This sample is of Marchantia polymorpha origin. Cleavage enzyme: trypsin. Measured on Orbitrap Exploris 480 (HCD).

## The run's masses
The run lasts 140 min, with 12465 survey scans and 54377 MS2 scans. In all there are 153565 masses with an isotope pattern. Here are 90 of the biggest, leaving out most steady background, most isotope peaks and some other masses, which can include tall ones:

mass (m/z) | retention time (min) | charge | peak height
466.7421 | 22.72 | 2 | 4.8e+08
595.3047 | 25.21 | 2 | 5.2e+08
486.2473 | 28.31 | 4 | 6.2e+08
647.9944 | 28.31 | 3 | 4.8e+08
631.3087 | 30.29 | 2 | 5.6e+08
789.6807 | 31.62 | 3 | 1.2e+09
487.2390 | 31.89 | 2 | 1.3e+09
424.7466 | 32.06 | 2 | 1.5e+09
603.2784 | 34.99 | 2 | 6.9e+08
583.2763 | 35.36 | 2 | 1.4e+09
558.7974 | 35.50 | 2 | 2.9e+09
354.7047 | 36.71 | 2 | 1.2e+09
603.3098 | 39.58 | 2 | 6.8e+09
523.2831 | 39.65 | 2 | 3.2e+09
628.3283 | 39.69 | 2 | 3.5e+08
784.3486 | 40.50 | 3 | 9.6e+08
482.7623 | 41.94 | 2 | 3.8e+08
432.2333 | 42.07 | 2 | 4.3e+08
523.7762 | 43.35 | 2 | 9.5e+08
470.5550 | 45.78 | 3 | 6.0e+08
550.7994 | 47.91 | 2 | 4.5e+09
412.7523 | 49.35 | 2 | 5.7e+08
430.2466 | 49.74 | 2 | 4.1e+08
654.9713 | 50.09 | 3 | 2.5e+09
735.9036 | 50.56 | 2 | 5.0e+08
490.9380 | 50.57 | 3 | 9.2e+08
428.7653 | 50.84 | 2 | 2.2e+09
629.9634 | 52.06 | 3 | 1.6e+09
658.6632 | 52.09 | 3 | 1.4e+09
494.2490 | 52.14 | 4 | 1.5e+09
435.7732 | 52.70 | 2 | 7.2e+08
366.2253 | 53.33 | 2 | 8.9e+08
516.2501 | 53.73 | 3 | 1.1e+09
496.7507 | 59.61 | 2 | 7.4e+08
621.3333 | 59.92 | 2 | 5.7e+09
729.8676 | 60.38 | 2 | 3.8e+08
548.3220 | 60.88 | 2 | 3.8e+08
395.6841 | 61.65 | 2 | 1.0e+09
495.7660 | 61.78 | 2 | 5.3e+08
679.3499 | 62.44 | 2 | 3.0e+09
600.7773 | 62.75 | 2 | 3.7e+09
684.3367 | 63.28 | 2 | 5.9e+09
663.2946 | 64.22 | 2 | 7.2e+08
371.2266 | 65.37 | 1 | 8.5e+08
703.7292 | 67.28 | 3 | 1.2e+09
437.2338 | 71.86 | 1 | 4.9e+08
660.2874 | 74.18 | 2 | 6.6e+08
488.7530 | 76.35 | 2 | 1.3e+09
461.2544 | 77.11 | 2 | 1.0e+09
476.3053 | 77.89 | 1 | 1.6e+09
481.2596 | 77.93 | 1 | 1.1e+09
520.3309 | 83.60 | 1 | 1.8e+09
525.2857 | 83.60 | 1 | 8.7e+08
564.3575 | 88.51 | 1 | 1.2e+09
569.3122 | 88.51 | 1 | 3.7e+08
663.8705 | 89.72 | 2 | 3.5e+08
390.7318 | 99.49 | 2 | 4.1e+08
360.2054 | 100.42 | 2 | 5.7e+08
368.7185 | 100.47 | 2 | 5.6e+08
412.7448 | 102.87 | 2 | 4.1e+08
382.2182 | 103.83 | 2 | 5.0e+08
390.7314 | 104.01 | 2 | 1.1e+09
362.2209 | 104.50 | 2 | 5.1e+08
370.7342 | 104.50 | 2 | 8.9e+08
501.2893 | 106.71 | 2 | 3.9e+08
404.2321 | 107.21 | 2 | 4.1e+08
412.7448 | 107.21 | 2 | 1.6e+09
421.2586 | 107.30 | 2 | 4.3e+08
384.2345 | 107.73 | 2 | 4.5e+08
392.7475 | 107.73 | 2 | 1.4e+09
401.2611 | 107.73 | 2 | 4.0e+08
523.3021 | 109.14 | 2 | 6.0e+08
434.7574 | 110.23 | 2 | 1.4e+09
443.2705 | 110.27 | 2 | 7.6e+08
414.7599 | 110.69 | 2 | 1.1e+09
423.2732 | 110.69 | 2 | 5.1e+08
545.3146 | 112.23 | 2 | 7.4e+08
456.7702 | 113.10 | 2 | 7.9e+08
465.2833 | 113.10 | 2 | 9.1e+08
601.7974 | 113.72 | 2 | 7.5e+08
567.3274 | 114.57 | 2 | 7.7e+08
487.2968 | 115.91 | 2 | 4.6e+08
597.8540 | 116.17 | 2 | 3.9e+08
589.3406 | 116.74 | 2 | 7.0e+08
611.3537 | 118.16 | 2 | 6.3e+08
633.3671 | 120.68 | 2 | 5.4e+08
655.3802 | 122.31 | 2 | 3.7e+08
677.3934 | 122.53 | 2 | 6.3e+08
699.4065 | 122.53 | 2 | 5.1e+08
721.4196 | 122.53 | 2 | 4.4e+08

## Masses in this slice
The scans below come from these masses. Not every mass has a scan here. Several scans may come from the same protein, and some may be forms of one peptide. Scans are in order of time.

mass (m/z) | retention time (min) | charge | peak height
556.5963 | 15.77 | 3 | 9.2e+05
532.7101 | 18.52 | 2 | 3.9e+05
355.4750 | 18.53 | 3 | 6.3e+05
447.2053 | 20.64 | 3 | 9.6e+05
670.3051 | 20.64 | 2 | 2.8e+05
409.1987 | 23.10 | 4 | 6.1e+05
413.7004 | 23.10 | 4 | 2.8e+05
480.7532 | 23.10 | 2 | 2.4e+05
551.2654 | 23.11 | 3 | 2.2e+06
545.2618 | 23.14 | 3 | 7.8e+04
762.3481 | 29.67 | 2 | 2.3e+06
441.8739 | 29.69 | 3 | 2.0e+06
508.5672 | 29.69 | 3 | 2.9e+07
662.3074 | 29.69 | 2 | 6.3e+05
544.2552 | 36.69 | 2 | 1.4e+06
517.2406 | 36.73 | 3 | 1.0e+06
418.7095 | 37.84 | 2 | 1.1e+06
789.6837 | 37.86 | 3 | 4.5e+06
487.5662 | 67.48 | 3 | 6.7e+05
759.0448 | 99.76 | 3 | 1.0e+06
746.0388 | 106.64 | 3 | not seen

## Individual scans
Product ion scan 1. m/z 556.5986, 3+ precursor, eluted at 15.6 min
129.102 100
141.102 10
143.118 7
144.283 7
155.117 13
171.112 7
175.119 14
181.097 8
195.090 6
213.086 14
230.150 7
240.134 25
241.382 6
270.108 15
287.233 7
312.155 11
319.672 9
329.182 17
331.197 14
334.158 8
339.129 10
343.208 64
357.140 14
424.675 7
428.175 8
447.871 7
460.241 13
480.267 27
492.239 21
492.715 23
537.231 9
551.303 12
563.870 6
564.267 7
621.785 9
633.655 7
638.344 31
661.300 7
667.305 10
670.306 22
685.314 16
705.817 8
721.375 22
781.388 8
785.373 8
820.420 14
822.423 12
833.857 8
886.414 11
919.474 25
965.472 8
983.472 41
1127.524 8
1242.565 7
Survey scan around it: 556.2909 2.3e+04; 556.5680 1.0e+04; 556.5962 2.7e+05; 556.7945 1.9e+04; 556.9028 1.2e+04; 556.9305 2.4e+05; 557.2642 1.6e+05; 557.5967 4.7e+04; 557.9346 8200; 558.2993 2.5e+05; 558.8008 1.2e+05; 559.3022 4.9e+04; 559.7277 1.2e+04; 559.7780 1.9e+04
Peaks accounted for: y1 175.119, int PD 213.086, a2 230.150, b2-18 240.134, int PDG 270.108, b3-17 312.155, y6(2+) 319.672, b3 329.182, b7-18(2+) 334.158, y3 343.208, int PDGS 357.140, y9-64(2+) 460.241, y4 480.267, y9(2+) 492.239, y5 551.303, y11(2+) 564.267, y12(2+) 621.785, y13-18(2+) 661.300, b7-18 667.305, y13(2+) 670.306, b7 685.314, y14(2+) 705.817, y7-64 721.375, y7 785.373, y8-64 822.423, y8 886.414, y9-64 919.474, y9 983.472, y11 1127.524
Best match: KEAPDGSPTM[Oxidation]SAHPAR
Est. probability: 0.99
From: Nucleolar protein 10 (MARPO_0081s0079, A0A2R6WKJ1)

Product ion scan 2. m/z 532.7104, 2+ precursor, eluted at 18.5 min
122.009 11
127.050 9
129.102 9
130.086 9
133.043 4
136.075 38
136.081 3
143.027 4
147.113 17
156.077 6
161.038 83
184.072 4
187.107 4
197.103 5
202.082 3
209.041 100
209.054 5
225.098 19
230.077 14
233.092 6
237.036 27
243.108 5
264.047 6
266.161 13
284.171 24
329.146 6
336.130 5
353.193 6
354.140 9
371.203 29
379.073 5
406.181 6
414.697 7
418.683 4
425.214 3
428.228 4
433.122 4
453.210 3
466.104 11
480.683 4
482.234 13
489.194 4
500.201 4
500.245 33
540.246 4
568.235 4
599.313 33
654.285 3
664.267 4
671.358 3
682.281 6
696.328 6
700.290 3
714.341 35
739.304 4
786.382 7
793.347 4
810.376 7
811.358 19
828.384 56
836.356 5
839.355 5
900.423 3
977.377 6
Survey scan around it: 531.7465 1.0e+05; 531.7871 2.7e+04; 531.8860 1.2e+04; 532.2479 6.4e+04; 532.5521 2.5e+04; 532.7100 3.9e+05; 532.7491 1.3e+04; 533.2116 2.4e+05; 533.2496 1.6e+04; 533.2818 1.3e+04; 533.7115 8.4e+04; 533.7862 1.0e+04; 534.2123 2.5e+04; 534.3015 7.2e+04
Peaks accounted for: y1-18 129.102, y1-17 130.086, y1 147.113, int SH-28 197.103, int ND-28 202.082, a2 209.041, int SH 225.098, int ND 230.077, b2 237.036, int C[Methylthio]N 264.047, y2-18 266.161, y2 284.171, int NDV 329.146, int ESH-18 336.130, y3-18 353.193, int ESH 354.140, y3 371.203, int C[Methylthio]ND 379.073, y7-17(2+) 406.181, y7(2+) 414.697, int VESH 453.210, b4 466.104, y8-17(2+) 480.683, y4-18 482.234, y8(2+) 489.194, y4 500.245, y5 599.313, y6-18 696.328, y6 714.341, y7-18 810.376, y7-17 811.358, y7 828.384, y8 977.377
Best match: SC[Methylthio]NDVESHK
Est. probability: 0.99
From: Peroxiredoxin (AXG93_903s1190, A0A176VZA8)

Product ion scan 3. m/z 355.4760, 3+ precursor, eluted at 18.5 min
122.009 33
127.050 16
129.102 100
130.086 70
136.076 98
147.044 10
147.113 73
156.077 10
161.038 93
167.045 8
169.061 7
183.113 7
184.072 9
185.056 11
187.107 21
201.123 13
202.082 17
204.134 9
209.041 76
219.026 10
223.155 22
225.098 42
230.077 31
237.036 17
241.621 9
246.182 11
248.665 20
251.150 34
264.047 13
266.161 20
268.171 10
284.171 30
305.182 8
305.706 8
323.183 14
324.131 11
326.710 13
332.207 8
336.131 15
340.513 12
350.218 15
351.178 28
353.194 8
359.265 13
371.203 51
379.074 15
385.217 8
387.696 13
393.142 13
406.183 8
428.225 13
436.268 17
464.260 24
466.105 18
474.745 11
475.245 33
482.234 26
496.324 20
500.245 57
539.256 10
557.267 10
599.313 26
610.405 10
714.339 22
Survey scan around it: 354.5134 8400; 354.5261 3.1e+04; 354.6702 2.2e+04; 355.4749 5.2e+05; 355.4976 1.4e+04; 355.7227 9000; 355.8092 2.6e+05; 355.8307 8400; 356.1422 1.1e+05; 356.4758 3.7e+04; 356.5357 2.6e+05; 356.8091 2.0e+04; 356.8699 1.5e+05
Same neutral mass as scan 2, in a different charge state and at about the same time. The peaks in common include scan 2's b2, b4, y1, y2, y3, y4, y5 and y6.
Peaks accounted for: y1-18 129.102, y1-17 130.086, y1 147.113, a2 209.041, b2-18 219.026, b2 237.036, y4-18(2+) 241.621, y2-18 266.161, y2 284.171, y3-18 353.194, y3 371.203, int C[Methylthio]ND 379.074, y7-17(2+) 406.183, b4 466.105, y4-18 482.234, y4 500.245, y5 599.313, y6 714.339
Best match: SC[Methylthio]NDVESHK
Est. probability: 0.99
From: Peroxiredoxin (AXG93_903s1190, A0A176VZA8)

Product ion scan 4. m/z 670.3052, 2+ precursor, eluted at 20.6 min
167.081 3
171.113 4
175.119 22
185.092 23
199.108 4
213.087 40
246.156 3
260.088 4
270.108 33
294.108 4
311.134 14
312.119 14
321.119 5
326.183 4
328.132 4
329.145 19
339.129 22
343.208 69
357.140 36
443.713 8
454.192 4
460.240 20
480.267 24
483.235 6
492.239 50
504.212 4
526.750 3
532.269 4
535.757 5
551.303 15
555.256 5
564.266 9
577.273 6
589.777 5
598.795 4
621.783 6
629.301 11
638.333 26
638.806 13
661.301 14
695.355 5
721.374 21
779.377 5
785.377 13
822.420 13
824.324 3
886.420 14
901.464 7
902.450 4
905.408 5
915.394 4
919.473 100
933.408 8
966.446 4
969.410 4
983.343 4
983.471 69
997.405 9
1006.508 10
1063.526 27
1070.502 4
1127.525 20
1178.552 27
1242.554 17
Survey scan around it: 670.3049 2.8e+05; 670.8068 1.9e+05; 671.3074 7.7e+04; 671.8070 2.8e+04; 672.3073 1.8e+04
Relative to scan 1, this peptide measures about 328.18 Da lighter. Recurring here: that scan's y5, y7, y8, y9, y9(2+), y11, y11(2+) and y12(2+). Moved by the same mass: scan 1's b7 to 357.140 (b4 here).
Peaks accounted for: int PT-28 171.113, y1 175.119, a2 185.092, int PT 199.108, b2 213.087, y2 246.156, int DGS 260.088, b3 270.108, y3-17 326.183, a4 329.145, b4-18 339.129, y3 343.208, b4 357.140, y8(2+) 443.713, b5 454.192, y9-64(2+) 460.240, y4 480.267, y9-18(2+) 483.235, y9(2+) 492.239, int PTM[Oxidation]SA 504.212, y10-18(2+) 526.750, y11-64(2+) 532.269, y10(2+) 535.757, y5 551.303, y11-18(2+) 555.256, y11(2+) 564.266, y12-64(2+) 589.777, y12(2+) 621.783, y6 638.333, parent-18(2+) 661.301, y7-64 721.374, y7 785.377, y8-64 822.420, y8 886.420, y9-64 919.473, b10-64 933.408, y9-17 966.446, a10 969.410, y9 983.471, b10 997.405, y10-64 1006.508, y11-64 1063.526, y10 1070.502, y11 1127.525, y12-64 1178.552, y12 1242.554
Best match: PDGSPTM[Oxidation]SAHPAR
Est. probability: 0.99
From: Nucleolar protein 10 (MARPO_0081s0079, A0A2R6WKJ1)

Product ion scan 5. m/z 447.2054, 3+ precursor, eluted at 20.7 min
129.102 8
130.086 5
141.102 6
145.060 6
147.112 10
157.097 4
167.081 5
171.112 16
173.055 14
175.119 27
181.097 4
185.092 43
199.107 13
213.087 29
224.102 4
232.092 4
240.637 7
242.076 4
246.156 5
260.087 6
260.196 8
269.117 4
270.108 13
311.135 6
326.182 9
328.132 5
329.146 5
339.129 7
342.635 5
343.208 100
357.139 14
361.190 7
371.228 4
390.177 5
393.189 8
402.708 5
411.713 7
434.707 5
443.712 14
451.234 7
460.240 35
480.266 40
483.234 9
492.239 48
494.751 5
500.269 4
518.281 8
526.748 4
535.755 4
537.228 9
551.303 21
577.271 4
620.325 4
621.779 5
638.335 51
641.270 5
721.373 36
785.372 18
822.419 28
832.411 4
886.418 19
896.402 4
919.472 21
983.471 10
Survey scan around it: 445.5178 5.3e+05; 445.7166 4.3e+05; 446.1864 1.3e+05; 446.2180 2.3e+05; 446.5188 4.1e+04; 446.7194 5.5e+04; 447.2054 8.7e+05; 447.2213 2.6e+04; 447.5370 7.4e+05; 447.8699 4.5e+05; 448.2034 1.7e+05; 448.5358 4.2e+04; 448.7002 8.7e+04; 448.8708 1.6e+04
Same neutral mass as scan 4, at another charge and at about the same time. Shared peaks include that scan's y6, y7, y8, y8(2+), y9, y9(2+), y10(2+) and y12(2+).
Peaks accounted for: int GS 145.060, int PT-28 171.112, int DG 173.055, y1 175.119, int PT-18 181.097, a2 185.092, int PT 199.107, b2 213.087, y4(2+) 240.637, int DGS-18 242.076, y2 246.156, int DGS 260.087, b3 270.108, y3-17 326.182, a4 329.146, b4-18 339.129, y3 343.208, b4 357.139, y7-64(2+) 361.190, y7(2+) 393.189, y8-64(2+) 411.713, y8-18(2+) 434.707, y8(2+) 443.712, y9-64(2+) 460.240, y4 480.266, y9-18(2+) 483.234, y9(2+) 492.239, y10-18(2+) 526.748, y10(2+) 535.755, b6-18 537.228, y5 551.303, y6-18 620.325, y12(2+) 621.779, y6 638.335, int PTM[Oxidation]SAH 641.270, y7-64 721.373, y7 785.372, y8-64 822.419, y8 886.418, y9-64 919.472, y9 983.471
Best match: PDGSPTM[Oxidation]SAHPAR
Est. probability: 0.99
From: Nucleolar protein 10 (MARPO_0081s0079, A0A2R6WKJ1)

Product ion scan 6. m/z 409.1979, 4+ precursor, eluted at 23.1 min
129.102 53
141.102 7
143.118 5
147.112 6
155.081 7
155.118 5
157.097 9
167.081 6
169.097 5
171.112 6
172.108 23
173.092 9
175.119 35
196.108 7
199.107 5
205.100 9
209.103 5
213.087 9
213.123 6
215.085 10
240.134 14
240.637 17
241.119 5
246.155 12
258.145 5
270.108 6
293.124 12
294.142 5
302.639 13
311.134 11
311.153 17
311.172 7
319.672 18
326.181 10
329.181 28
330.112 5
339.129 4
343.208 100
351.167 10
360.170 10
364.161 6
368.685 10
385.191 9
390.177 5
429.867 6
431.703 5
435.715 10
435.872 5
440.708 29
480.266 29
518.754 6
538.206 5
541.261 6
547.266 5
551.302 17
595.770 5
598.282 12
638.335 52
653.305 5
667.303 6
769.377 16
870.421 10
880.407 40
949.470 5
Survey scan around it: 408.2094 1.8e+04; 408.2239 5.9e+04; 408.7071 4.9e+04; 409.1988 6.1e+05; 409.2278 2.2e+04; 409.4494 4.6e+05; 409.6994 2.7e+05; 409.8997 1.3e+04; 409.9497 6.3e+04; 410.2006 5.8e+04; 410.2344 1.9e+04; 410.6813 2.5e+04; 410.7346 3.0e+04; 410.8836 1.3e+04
Compared with scan 1, this peptide measures about 34.01 Da lighter. Recurring here: that scan's b3, y1, y3, y4, y5 and y6(2+). Moved by the same mass, divided by the ion's charge: that scan's y11(2+) to 547.266, y13(2+) to 653.305.
Peaks accounted for: int AP-28 141.102, int S[Dehydrated]P 167.081, int AP 169.097, int PT-28 171.112, y3(2+) 172.108, y1 175.119, int PT 199.107, int AH 209.103, int PD 213.087, b2-18 240.134, y4(2+) 240.637, b2-17 241.119, y2 246.155, b2 258.145, int PDG 270.108, b3-18 311.172, y6(2+) 319.672, y3-17 326.181, b3 329.181, int PDGS[Dehydrated] 339.129, y3 343.208, y7(2+) 385.191, y8(2+) 435.715, y13(3+) 435.872, y4 480.266, y10(2+) 518.754, b5 541.261, y11(2+) 547.266, y5 551.302, y12-18(2+) 595.770, b6 598.282, y6 638.335, y13(2+) 653.305, b7 667.303, y7 769.377, y8 870.421, y9-18 949.470
Best match: KEAPDGS[Dehydrated]PTMSAHPAR
Est. probability: 0.85
Close rivals: other [0.15]
From: Nucleolar protein 10 (MARPO_0081s0079, A0A2R6WKJ1)

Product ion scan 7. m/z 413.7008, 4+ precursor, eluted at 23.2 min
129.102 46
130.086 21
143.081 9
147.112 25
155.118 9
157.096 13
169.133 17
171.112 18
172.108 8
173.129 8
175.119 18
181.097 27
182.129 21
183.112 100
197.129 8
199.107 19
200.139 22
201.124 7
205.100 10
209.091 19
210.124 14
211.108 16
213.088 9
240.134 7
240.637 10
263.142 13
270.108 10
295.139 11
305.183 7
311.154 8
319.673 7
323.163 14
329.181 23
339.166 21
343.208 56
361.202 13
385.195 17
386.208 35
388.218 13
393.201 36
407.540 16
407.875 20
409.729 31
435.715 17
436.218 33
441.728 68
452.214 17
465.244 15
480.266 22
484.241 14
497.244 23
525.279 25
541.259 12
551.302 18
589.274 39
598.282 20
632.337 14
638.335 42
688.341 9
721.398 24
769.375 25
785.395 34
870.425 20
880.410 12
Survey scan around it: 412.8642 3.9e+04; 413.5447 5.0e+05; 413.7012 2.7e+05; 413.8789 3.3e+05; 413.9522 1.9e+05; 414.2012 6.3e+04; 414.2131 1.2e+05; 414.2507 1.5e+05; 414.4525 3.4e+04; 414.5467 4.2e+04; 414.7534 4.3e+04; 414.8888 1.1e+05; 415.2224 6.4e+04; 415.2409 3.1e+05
Against scan 1, the neutral mass is about 16.00 Da lighter. Shared peaks include that scan's b3, y1, y3, y4, y5 and y6(2+). Moved by the same mass, divided by the ion's charge: scan 1's y7 to 769.375, y8 to 870.425, y9(2+) to 484.241.
Peaks accounted for: y3(2+) 172.108, y1 175.119, b2-18 240.134, y4(2+) 240.637, int PDG 270.108, y6(2+) 319.673, y9(3+) 323.163, b3 329.181, y3 343.208, y7(2+) 385.195, y8(2+) 435.715, y4 480.266, y9(2+) 484.241, b5 541.259, y5 551.302, b6 598.282, y6 638.335, y7 769.375, y8 870.425
Best match: KEAPDGSPTMSAHPAR
Est. probability: 0.99
From: Nucleolar protein 10 (MARPO_0081s0079, A0A2R6WKJ1)
Further peaks fit a co-eluting peptide: QVEPPVHM[Oxidation]SAK [z=3] - y1 147.112, y3 305.183, y4 452.214, y5 589.274, y6 688.341, y7 785.395

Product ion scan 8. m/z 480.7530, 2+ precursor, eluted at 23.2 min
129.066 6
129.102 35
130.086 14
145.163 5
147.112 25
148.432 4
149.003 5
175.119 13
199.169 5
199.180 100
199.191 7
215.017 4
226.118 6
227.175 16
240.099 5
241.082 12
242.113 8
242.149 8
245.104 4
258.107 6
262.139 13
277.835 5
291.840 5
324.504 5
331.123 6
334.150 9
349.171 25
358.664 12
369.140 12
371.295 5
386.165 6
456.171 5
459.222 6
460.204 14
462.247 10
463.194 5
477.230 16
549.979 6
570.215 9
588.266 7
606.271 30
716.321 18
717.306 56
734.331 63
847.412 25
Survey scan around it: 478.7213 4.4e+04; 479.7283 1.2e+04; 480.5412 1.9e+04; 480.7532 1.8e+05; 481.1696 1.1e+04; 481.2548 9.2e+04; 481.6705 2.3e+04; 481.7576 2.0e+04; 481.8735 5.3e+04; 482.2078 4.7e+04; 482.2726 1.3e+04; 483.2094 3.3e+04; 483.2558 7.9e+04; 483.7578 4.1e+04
Peaks accounted for: y1-18 129.102, y1-17 130.086, y1 147.112, a2 199.180, b2 227.175, int QE-18 240.099, int LQ 242.149, int QE 258.107, y2 262.139, int QSD 331.123, y3 349.171, y6-18(2+) 358.664, int QEQ 386.165, y4-18 459.222, y4-17 460.204, y4 477.230, y5-18 588.266, y5 606.271, y6-18 716.321, y6-17 717.306, y6 734.331, y7 847.412
Best match: LLQEQSDK
Est. probability: 0.99
From: RuvB-like helicase (AXG93_2646s1170, A0A176W4Q7)

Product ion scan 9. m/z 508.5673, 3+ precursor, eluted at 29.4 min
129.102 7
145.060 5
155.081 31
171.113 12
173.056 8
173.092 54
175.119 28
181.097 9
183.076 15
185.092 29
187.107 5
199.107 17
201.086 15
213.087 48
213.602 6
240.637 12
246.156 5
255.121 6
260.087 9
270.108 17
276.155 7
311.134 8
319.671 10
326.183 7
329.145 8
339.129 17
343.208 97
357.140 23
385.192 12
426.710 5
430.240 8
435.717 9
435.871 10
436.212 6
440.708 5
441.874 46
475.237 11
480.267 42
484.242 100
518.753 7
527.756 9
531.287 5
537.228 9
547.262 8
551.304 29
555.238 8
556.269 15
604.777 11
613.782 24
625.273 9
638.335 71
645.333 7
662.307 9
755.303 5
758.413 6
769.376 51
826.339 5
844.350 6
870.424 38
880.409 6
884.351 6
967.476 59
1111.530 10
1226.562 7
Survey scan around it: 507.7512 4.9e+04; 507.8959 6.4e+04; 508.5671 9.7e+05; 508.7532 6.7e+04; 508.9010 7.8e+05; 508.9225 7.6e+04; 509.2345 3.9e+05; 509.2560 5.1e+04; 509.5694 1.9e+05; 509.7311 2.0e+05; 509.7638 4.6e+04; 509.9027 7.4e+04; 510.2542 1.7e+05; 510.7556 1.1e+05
Relative to scan 7, this peptide measures about 128.09 Da lighter. The peaks in common include scan 7's y5, y6, y6(2+), y7, y7(2+), y8, y8(2+) and y9(2+). Shifted by that mass: that scan's b3 to 201.086 (b2 here).
Peaks accounted for: int GS 145.060, int PT-28 171.113, int DG 173.056, a2 173.092, y1 175.119, int PT-18 181.097, b2-18 183.076, int SP 185.092, int PT 199.107, b2 201.086, int PD 213.087, y4(2+) 240.637, y2 246.156, int DGS 260.087, int PDG 270.108, y5(2+) 276.155, y6(2+) 319.671, y3-17 326.183, y3 343.208, int PDGS 357.140, y7(2+) 385.192, y8-18(2+) 426.710, y8(2+) 435.717, y13(3+) 441.874, y9-18(2+) 475.237, y4 480.267, y9(2+) 484.242, y10-18(2+) 518.753, y10(2+) 527.756, y11-18(2+) 547.262, y5 551.304, int PDGSPT 555.238, y11(2+) 556.269, y12-18(2+) 604.777, y12(2+) 613.782, int PTMSAH 625.273, y6 638.335, y13(2+) 662.307, y7 769.376, y8 870.424, y9 967.476, y11 1111.530, y12 1226.562
Best match: EAPDGSPTMSAHPAR
Est. probability: 0.99
From: Nucleolar protein 10 (MARPO_0081s0079, A0A2R6WKJ1)

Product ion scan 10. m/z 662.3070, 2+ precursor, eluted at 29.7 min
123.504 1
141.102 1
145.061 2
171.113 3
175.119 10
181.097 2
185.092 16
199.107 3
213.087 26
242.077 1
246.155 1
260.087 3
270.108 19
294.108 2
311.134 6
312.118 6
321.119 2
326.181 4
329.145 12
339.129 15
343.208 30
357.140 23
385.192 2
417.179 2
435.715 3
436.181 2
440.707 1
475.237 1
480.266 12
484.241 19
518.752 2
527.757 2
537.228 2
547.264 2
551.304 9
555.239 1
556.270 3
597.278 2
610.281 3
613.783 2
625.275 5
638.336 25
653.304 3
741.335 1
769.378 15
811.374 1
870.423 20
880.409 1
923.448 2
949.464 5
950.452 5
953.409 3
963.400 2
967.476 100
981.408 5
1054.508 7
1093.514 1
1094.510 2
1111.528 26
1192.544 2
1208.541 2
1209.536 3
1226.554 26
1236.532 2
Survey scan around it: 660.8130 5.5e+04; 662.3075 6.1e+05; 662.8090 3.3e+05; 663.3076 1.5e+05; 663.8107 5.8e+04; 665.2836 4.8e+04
Against scan 5, this peptide measures about 15.99 Da lighter. Shared peaks include that scan's b3, b4, y1, y2, y3, y4, y5 and y6. Shifted by that mass, divided by the ion's charge: scan 5's y7 to 769.378, y7(2+) to 385.192, y8 to 870.423, y8(2+) to 435.715, y9 to 967.476.
Peaks accounted for: int GS 145.061, int PT-28 171.113, y1 175.119, int PT-18 181.097, a2 185.092, int PT 199.107, b2 213.087, int DGS-18 242.077, y2 246.155, int DGS 260.087, b3 270.108, y3-17 326.181, a4 329.145, b4-18 339.129, y3 343.208, b4 357.140, y7(2+) 385.192, int SPTM 417.179, y8(2+) 435.715, b5-18 436.181, y9-18(2+) 475.237, y4 480.266, y9(2+) 484.241, y10-18(2+) 518.752, y10(2+) 527.757, b6-18 537.228, y11-18(2+) 547.264, y5 551.304, b6 555.239, y11(2+) 556.270, y12(2+) 613.783, int PTMSAH 625.275, y6 638.336, parent-18(2+) 653.304, y7 769.378, y8 870.423, y9-18 949.464, y9-17 950.452, a10 953.409, b10-18 963.400, y9 967.476, b10 981.408, y10 1054.508, y11-18 1093.514, y11-17 1094.510, y11 1111.528, y12-18 1208.541, y12-17 1209.536, y12 1226.554
Best match: PDGSPTMSAHPAR
Est. probability: 0.99
From: Nucleolar protein 10 (MARPO_0081s0079, A0A2R6WKJ1)

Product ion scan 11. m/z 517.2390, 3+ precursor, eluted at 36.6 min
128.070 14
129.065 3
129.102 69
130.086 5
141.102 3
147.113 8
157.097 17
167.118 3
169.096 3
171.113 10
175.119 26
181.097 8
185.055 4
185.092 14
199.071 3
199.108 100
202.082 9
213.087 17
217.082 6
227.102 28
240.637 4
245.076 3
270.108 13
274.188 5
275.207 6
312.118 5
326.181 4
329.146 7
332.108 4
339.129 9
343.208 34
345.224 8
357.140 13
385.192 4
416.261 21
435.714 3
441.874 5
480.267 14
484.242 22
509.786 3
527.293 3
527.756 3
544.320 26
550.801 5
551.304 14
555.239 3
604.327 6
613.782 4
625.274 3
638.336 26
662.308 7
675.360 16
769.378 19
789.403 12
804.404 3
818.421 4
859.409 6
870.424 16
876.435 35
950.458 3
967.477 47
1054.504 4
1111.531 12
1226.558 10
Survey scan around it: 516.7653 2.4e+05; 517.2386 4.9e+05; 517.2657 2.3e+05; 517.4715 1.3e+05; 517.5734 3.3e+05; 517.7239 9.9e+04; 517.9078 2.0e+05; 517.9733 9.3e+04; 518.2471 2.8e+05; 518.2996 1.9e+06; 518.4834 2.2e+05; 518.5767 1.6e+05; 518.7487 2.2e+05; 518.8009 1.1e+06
Compared with scan 9, the neutral mass is about 26.02 Da heavier. The peaks in common include scan 9's y9, y9(2+), y10(2+), y11, y12, y12(2+), y13(2+) and y13(3+). Shifted by that mass: that scan's b2 to 227.102.
Peaks accounted for: a1 128.070, int AP-28 141.102, int SP-28 157.097, int AP 169.096, y1 175.119, int SP 185.092, a2 199.108, int PD 213.087, b2 227.102, y4(2+) 240.637, int PDG 270.108, y3-17 326.181, y3 343.208, int PDGS 357.140, y7(2+) 385.192, y8(2+) 435.714, y13(3+) 441.874, y4 480.267, y9(2+) 484.242, y10(2+) 527.756, y5 551.304, int PDGSPT 555.239, y12(2+) 613.782, int PTMSAH 625.274, y6 638.336, y13(2+) 662.308, y7 769.378, y8 870.424, y9-17 950.458, y9 967.477, y10 1054.504, y11 1111.531, y12 1226.558
Best match: [Delta:H(2)C(2)]-EAPDGSPTMSAHPAR
Est. probability: 0.85
Close rivals: other [0.15]
From: Nucleolar protein 10 (MARPO_0081s0079, A0A2R6WKJ1)

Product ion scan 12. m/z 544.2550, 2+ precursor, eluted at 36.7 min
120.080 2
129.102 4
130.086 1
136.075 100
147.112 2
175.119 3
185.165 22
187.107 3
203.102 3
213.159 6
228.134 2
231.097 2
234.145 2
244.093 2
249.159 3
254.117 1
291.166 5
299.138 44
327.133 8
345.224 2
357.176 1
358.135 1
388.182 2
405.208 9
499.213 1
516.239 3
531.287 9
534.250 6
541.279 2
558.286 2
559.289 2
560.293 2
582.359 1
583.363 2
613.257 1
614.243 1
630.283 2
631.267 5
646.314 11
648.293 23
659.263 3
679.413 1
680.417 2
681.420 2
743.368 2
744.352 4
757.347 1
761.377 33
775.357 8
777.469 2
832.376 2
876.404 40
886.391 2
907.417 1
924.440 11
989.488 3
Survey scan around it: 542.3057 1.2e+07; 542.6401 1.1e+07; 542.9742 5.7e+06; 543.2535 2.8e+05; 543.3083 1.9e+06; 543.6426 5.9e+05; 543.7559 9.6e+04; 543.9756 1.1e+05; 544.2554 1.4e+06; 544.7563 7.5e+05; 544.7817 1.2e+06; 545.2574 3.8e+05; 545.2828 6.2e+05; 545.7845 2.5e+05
Peaks accounted for: y1-18 129.102, y1-17 130.086, immonium Y 136.075, y1 147.112, int IN 228.134, y2 234.145, int NE 244.093, y3 291.166, a2 299.138, b2 327.133, int INE 357.176, int NEN 358.135, y4-17 388.182, y4 405.208, y5-18 516.239, y5 534.250, y6-18 630.283, y6-17 631.267, y6 648.293, y7-18 743.368, y7-17 744.352, y7 761.377, y8-17 907.417, y8 924.440
Best match: YYINENGSK
Est. probability: 0.99
From: Nucleolar protein 10 (MARPO_0081s0079, A0A2R6WKJ1)

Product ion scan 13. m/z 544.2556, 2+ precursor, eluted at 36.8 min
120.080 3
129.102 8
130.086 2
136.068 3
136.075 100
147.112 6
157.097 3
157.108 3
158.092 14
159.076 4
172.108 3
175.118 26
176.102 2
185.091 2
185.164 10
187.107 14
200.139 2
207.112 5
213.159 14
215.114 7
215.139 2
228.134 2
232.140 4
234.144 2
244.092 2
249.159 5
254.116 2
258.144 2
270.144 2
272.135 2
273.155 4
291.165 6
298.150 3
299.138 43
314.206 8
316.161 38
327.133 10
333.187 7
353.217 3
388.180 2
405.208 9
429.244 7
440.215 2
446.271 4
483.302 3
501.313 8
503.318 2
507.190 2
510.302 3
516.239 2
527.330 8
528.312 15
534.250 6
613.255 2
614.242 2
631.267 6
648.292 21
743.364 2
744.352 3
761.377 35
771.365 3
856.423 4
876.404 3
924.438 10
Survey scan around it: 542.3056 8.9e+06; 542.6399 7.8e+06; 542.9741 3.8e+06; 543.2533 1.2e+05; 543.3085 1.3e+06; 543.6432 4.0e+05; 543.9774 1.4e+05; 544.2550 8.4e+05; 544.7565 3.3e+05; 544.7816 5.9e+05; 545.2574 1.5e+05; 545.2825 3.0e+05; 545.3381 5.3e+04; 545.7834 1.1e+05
Same precursor as scan 12 and at about the same time. The peaks in common include scan 12's y1, y2, y3, y4, y5, y6, y7 and y8.
Peaks accounted for: y1-18 129.102, y1-17 130.086, immonium Y 136.075, y1 147.112, int IN-28 200.139, int IN 228.134, y2 234.144, int NE 244.092, y3-18 273.155, y3 291.165, a2 299.138, b2 327.133, y4-17 388.180, y4 405.208, b3 440.215, y5-18 516.239, y5 534.250, y6-17 631.267, y6 648.292, y7-18 743.364, y7-17 744.352, y7 761.377, y8 924.438
Best match: YYINENGSK
Est. probability: 0.99
From: Nucleolar protein 10 (MARPO_0081s0079, A0A2R6WKJ1)

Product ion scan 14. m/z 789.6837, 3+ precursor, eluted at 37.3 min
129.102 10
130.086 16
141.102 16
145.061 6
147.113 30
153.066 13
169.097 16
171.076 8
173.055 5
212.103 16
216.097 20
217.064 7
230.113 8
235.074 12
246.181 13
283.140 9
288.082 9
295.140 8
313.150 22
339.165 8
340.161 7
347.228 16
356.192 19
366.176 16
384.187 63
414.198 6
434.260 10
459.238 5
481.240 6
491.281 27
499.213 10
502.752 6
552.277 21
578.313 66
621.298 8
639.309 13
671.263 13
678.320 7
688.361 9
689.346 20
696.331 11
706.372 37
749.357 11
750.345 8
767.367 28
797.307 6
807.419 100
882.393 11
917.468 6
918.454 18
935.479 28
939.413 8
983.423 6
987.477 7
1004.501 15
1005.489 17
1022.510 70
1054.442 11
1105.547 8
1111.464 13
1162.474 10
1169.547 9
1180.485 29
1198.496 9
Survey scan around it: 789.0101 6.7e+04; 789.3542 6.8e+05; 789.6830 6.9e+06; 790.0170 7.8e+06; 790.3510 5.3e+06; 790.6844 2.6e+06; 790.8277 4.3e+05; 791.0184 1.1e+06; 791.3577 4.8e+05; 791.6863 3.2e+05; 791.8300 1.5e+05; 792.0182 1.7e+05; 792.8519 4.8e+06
Peaks accounted for: no assignments
Best match: unknown

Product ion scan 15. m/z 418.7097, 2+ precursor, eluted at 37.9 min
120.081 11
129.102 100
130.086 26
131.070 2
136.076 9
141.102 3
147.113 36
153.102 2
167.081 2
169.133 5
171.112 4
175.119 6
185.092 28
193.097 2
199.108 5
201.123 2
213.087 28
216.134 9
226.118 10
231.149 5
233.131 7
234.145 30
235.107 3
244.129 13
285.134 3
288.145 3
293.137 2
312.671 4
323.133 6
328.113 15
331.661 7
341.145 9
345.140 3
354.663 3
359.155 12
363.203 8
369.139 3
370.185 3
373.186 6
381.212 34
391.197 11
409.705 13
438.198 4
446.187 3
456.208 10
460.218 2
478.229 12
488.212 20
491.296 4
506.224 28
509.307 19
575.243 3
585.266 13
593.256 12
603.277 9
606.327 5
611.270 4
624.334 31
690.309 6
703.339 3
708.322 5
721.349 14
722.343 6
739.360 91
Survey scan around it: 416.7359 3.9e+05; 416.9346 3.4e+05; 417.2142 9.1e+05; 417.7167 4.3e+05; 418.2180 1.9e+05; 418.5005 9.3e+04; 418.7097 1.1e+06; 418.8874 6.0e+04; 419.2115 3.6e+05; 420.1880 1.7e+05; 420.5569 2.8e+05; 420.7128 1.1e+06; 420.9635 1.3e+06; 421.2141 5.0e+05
Peaks accounted for: immonium F 120.081, y1-18 129.102, y1-17 130.086, y1 147.113, a2 185.092, b2 213.087, y2-18 216.134, y2 234.145, int FS 235.107, int DK 244.129, b5-18(2+) 293.137, y5(2+) 312.671, b3 328.113, int DDK 359.155, y3-18 363.203, y6(2+) 370.185, y3 381.212, int DKF 391.197, parent-18(2+) 409.705, b4-18 438.198, b4 456.208, int DKFS 478.229, y4-18 491.296, int DDKF 506.224, y4 509.307, b5-18 585.266, b5 603.277, y5-18 606.327, y5 624.334, b6 690.309, y6-18 721.349, y6 739.360
Best match: PDDKFSK
Est. probability: 0.99
From: Nucleolar protein 10 (MARPO_0081s0079, A0A2R6WKJ1)

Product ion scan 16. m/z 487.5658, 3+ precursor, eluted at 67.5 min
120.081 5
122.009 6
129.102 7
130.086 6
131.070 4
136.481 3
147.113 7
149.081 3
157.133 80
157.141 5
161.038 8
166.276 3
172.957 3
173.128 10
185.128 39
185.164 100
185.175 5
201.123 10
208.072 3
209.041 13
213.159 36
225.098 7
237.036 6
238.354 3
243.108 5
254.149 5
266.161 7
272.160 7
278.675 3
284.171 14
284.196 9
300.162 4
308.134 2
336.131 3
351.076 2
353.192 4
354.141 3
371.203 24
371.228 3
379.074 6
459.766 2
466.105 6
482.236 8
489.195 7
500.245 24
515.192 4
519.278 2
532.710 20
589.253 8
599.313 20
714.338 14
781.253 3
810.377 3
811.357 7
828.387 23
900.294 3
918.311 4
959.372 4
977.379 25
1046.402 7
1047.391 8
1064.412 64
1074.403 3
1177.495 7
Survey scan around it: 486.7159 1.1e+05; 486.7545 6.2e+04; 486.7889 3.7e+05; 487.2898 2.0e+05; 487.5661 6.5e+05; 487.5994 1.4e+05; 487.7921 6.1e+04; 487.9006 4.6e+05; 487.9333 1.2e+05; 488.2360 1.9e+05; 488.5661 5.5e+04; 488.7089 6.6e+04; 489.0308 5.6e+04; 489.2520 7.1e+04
Against scan 2, the neutral mass is about 396.27 Da heavier. The peaks in common include scan 2's y2, y3, y4, y5, y6, y7, y8 and y8(2+).
Peaks accounted for: y1-18 129.102, y1-17 130.086, y1 147.113, int LA-28 157.133, int LS-28 173.128, int LA 185.128, a2 185.164, int LS 201.123, int SC[Methylthio]-28 209.041, b2 213.159, int SH 225.098, int SC[Methylthio] 237.036, int ALS-18 254.149, y2-18 266.161, int ALS 272.160, y2 284.171, b3 284.196, y5(2+) 300.162, int ESH-18 336.131, int SC[Methylthio]N 351.076, y3-18 353.192, int ESH 354.141, y3 371.203, int C[Methylthio]ND 379.074, int SC[Methylthio]ND 466.105, y4-18 482.236, y8(2+) 489.195, y4 500.245, y9(2+) 532.710, y10(2+) 589.253, y5 599.313, y6 714.338, y7-18 810.377, y7-17 811.357, y7 828.387, y8-18 959.372, y8 977.379, y9-18 1046.402, y9-17 1047.391, y9 1064.412, y10 1177.495
Best match: VLALSC[Methylthio]NDVESHK
Est. probability: 0.99
From: Peroxiredoxin (AXG93_903s1190, A0A176VZA8)

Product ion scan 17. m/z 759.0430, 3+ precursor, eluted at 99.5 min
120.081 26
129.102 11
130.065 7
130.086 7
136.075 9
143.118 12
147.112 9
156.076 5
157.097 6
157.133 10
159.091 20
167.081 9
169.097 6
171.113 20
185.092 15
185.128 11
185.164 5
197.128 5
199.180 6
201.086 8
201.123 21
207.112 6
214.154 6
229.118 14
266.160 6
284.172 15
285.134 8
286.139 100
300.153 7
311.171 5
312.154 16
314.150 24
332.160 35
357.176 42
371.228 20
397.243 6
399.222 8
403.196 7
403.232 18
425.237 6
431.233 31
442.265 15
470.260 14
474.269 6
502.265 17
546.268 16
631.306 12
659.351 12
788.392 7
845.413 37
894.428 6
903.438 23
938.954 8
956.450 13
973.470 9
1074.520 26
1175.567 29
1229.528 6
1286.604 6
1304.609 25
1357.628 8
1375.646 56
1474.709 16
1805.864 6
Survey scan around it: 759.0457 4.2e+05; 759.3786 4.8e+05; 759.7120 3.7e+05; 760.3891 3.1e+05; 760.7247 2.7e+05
Peaks accounted for: immonium F 120.081, y1-18 129.102, y1-17 130.086, a2 143.118, y1 147.112, int PS-28 157.097, int LA-28 157.133, int PS-18 167.081, int AP 169.097, b2 171.113, int PS 185.092, int LA 185.128, int AE 201.086, int DL-28 201.123, int DL 229.118, y2-18 266.160, y2 284.172, int FH 285.134, b3 286.139, int DLA 300.153, int PSF-18 314.150, int PSF 332.160, int GDLA 357.176, a4 371.228, b4 399.222, int APSF 403.196, a5 442.265, b5 470.260, int PSFVA 502.265, y4 546.268, int PSFVAE 631.306, y5 659.351, y6 788.392, y7 845.413, y16-18(2+) 894.428, y16(2+) 903.438, y17(2+) 938.954, y8-17 956.450, y8 973.470, y9 1074.520, y10 1175.567, y11-18 1286.604, y11 1304.609, y12-18 1357.628, y12 1375.646, y13 1474.709, y16 1805.864
Best match: LGDLAPSFVAETTQGEIDFHK
Est. probability: 0.99
From: Peroxiredoxin (AXG93_903s1190, A0A176VZA8)

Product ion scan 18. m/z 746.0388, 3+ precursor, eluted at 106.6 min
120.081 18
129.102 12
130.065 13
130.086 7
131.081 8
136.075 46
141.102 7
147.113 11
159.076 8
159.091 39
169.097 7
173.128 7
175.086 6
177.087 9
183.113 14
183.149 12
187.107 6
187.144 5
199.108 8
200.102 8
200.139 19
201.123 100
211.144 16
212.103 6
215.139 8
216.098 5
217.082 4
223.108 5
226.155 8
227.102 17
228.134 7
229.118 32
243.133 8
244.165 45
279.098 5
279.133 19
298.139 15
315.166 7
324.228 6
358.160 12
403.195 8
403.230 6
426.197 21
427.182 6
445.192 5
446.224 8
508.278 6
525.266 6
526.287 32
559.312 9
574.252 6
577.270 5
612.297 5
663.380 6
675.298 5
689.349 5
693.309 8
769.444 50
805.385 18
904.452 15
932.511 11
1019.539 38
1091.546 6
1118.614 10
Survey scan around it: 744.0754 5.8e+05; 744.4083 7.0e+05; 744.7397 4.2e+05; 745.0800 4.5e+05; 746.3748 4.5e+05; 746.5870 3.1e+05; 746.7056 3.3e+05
Peaks accounted for: immonium F 120.081, y1-18 129.102, y1-17 130.086, immonium Y 136.075, y1 147.113, int VS-18 169.097, int PI-28 183.149, int VS 187.107, int TP 199.108, int AQ 200.102, int QV-28 200.139, a2 201.123, int PI 211.144, int IE-28 215.139, int ES 217.082, y2-18 226.155, int PE 227.102, int QV 228.134, b2 229.118, int IE 243.133, y2 244.165, int PEA 298.139, int QVS 315.166, int PII 324.228, b3 358.160, int PEAQ 426.197, b4-18 427.182, b4 445.192, y4 446.224, int PEAQV 525.266, int PIISD 526.287, y5 559.312, b5-18 574.252, int PEAQVS 612.297, b6-18 675.298, b6 693.309, y7 769.444, y8 932.511, y9 1019.539, y10 1118.614
Best match: DIESFTPEAQVSYPIISDPK
Est. probability: 0.99
From: Peroxiredoxin (AXG93_903s1190, A0A176VZA8)

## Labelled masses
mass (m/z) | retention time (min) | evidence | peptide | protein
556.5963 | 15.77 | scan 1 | KEAPDGSPTM[Oxidation]SAHPAR | Nucleolar protein 10 (A0A2R6WKJ1)
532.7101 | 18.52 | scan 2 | SC[Methylthio]NDVESHK | Peroxiredoxin (A0A176VZA8)
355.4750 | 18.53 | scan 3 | SC[Methylthio]NDVESHK | Peroxiredoxin (A0A176VZA8)
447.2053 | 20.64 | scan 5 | PDGSPTM[Oxidation]SAHPAR | Nucleolar protein 10 (A0A2R6WKJ1)
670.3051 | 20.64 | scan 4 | PDGSPTM[Oxidation]SAHPAR | Nucleolar protein 10 (A0A2R6WKJ1)
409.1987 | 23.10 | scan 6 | KEAPDGS[Dehydrated]PTMSAHPAR | Nucleolar protein 10 (A0A2R6WKJ1)
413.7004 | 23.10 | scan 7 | KEAPDGSPTMSAHPAR | Nucleolar protein 10 (A0A2R6WKJ1)
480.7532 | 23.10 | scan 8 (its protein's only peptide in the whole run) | LLQEQSDK | RuvB-like helicase (A0A176W4Q7) (rests on one peptide)
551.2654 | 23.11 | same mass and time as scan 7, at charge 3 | KEAPDGSPTMSAHPAR | Nucleolar protein 10 (A0A2R6WKJ1)
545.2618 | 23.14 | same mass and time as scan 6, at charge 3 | KEAPDGS[Dehydrated]PTMSAHPAR | Nucleolar protein 10 (A0A2R6WKJ1)
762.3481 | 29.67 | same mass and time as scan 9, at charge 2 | EAPDGSPTMSAHPAR | Nucleolar protein 10 (A0A2R6WKJ1)
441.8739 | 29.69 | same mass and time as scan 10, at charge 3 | PDGSPTMSAHPAR | Nucleolar protein 10 (A0A2R6WKJ1)
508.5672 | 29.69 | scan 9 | EAPDGSPTMSAHPAR | Nucleolar protein 10 (A0A2R6WKJ1)
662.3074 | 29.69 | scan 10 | PDGSPTMSAHPAR | Nucleolar protein 10 (A0A2R6WKJ1)
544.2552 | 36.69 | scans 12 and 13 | YYINENGSK | Nucleolar protein 10 (A0A2R6WKJ1)
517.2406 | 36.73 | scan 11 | [Delta:H(2)C(2)]-EAPDGSPTMSAHPAR | Nucleolar protein 10 (A0A2R6WKJ1)
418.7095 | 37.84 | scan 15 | PDDKFSK | Nucleolar protein 10 (A0A2R6WKJ1)
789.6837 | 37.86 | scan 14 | unlabelled | -
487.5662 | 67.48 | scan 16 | VLALSC[Methylthio]NDVESHK | Peroxiredoxin (A0A176VZA8)
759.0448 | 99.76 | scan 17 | LGDLAPSFVAETTQGEIDFHK | Peroxiredoxin (A0A176VZA8)
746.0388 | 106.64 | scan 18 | DIESFTPEAQVSYPIISDPK | Peroxiredoxin (A0A176VZA8)

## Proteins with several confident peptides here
- Scans 1, 4, 5, 6, 7, 9, 10, 11, 12, 13 and 15: 5 peptides of Nucleolar protein 10 (MARPO_0081s0079, A0A2R6WKJ1). These scans cover residues 5-13, 19-34 and 37-43 of its 64 residues.
- Scans 2, 3, 16, 17 and 18: 4 peptides of Peroxiredoxin (AXG93_903s1190, A0A176VZA8). These scans cover residues 42-62, 103-115 and 120-139 of its 258 residues.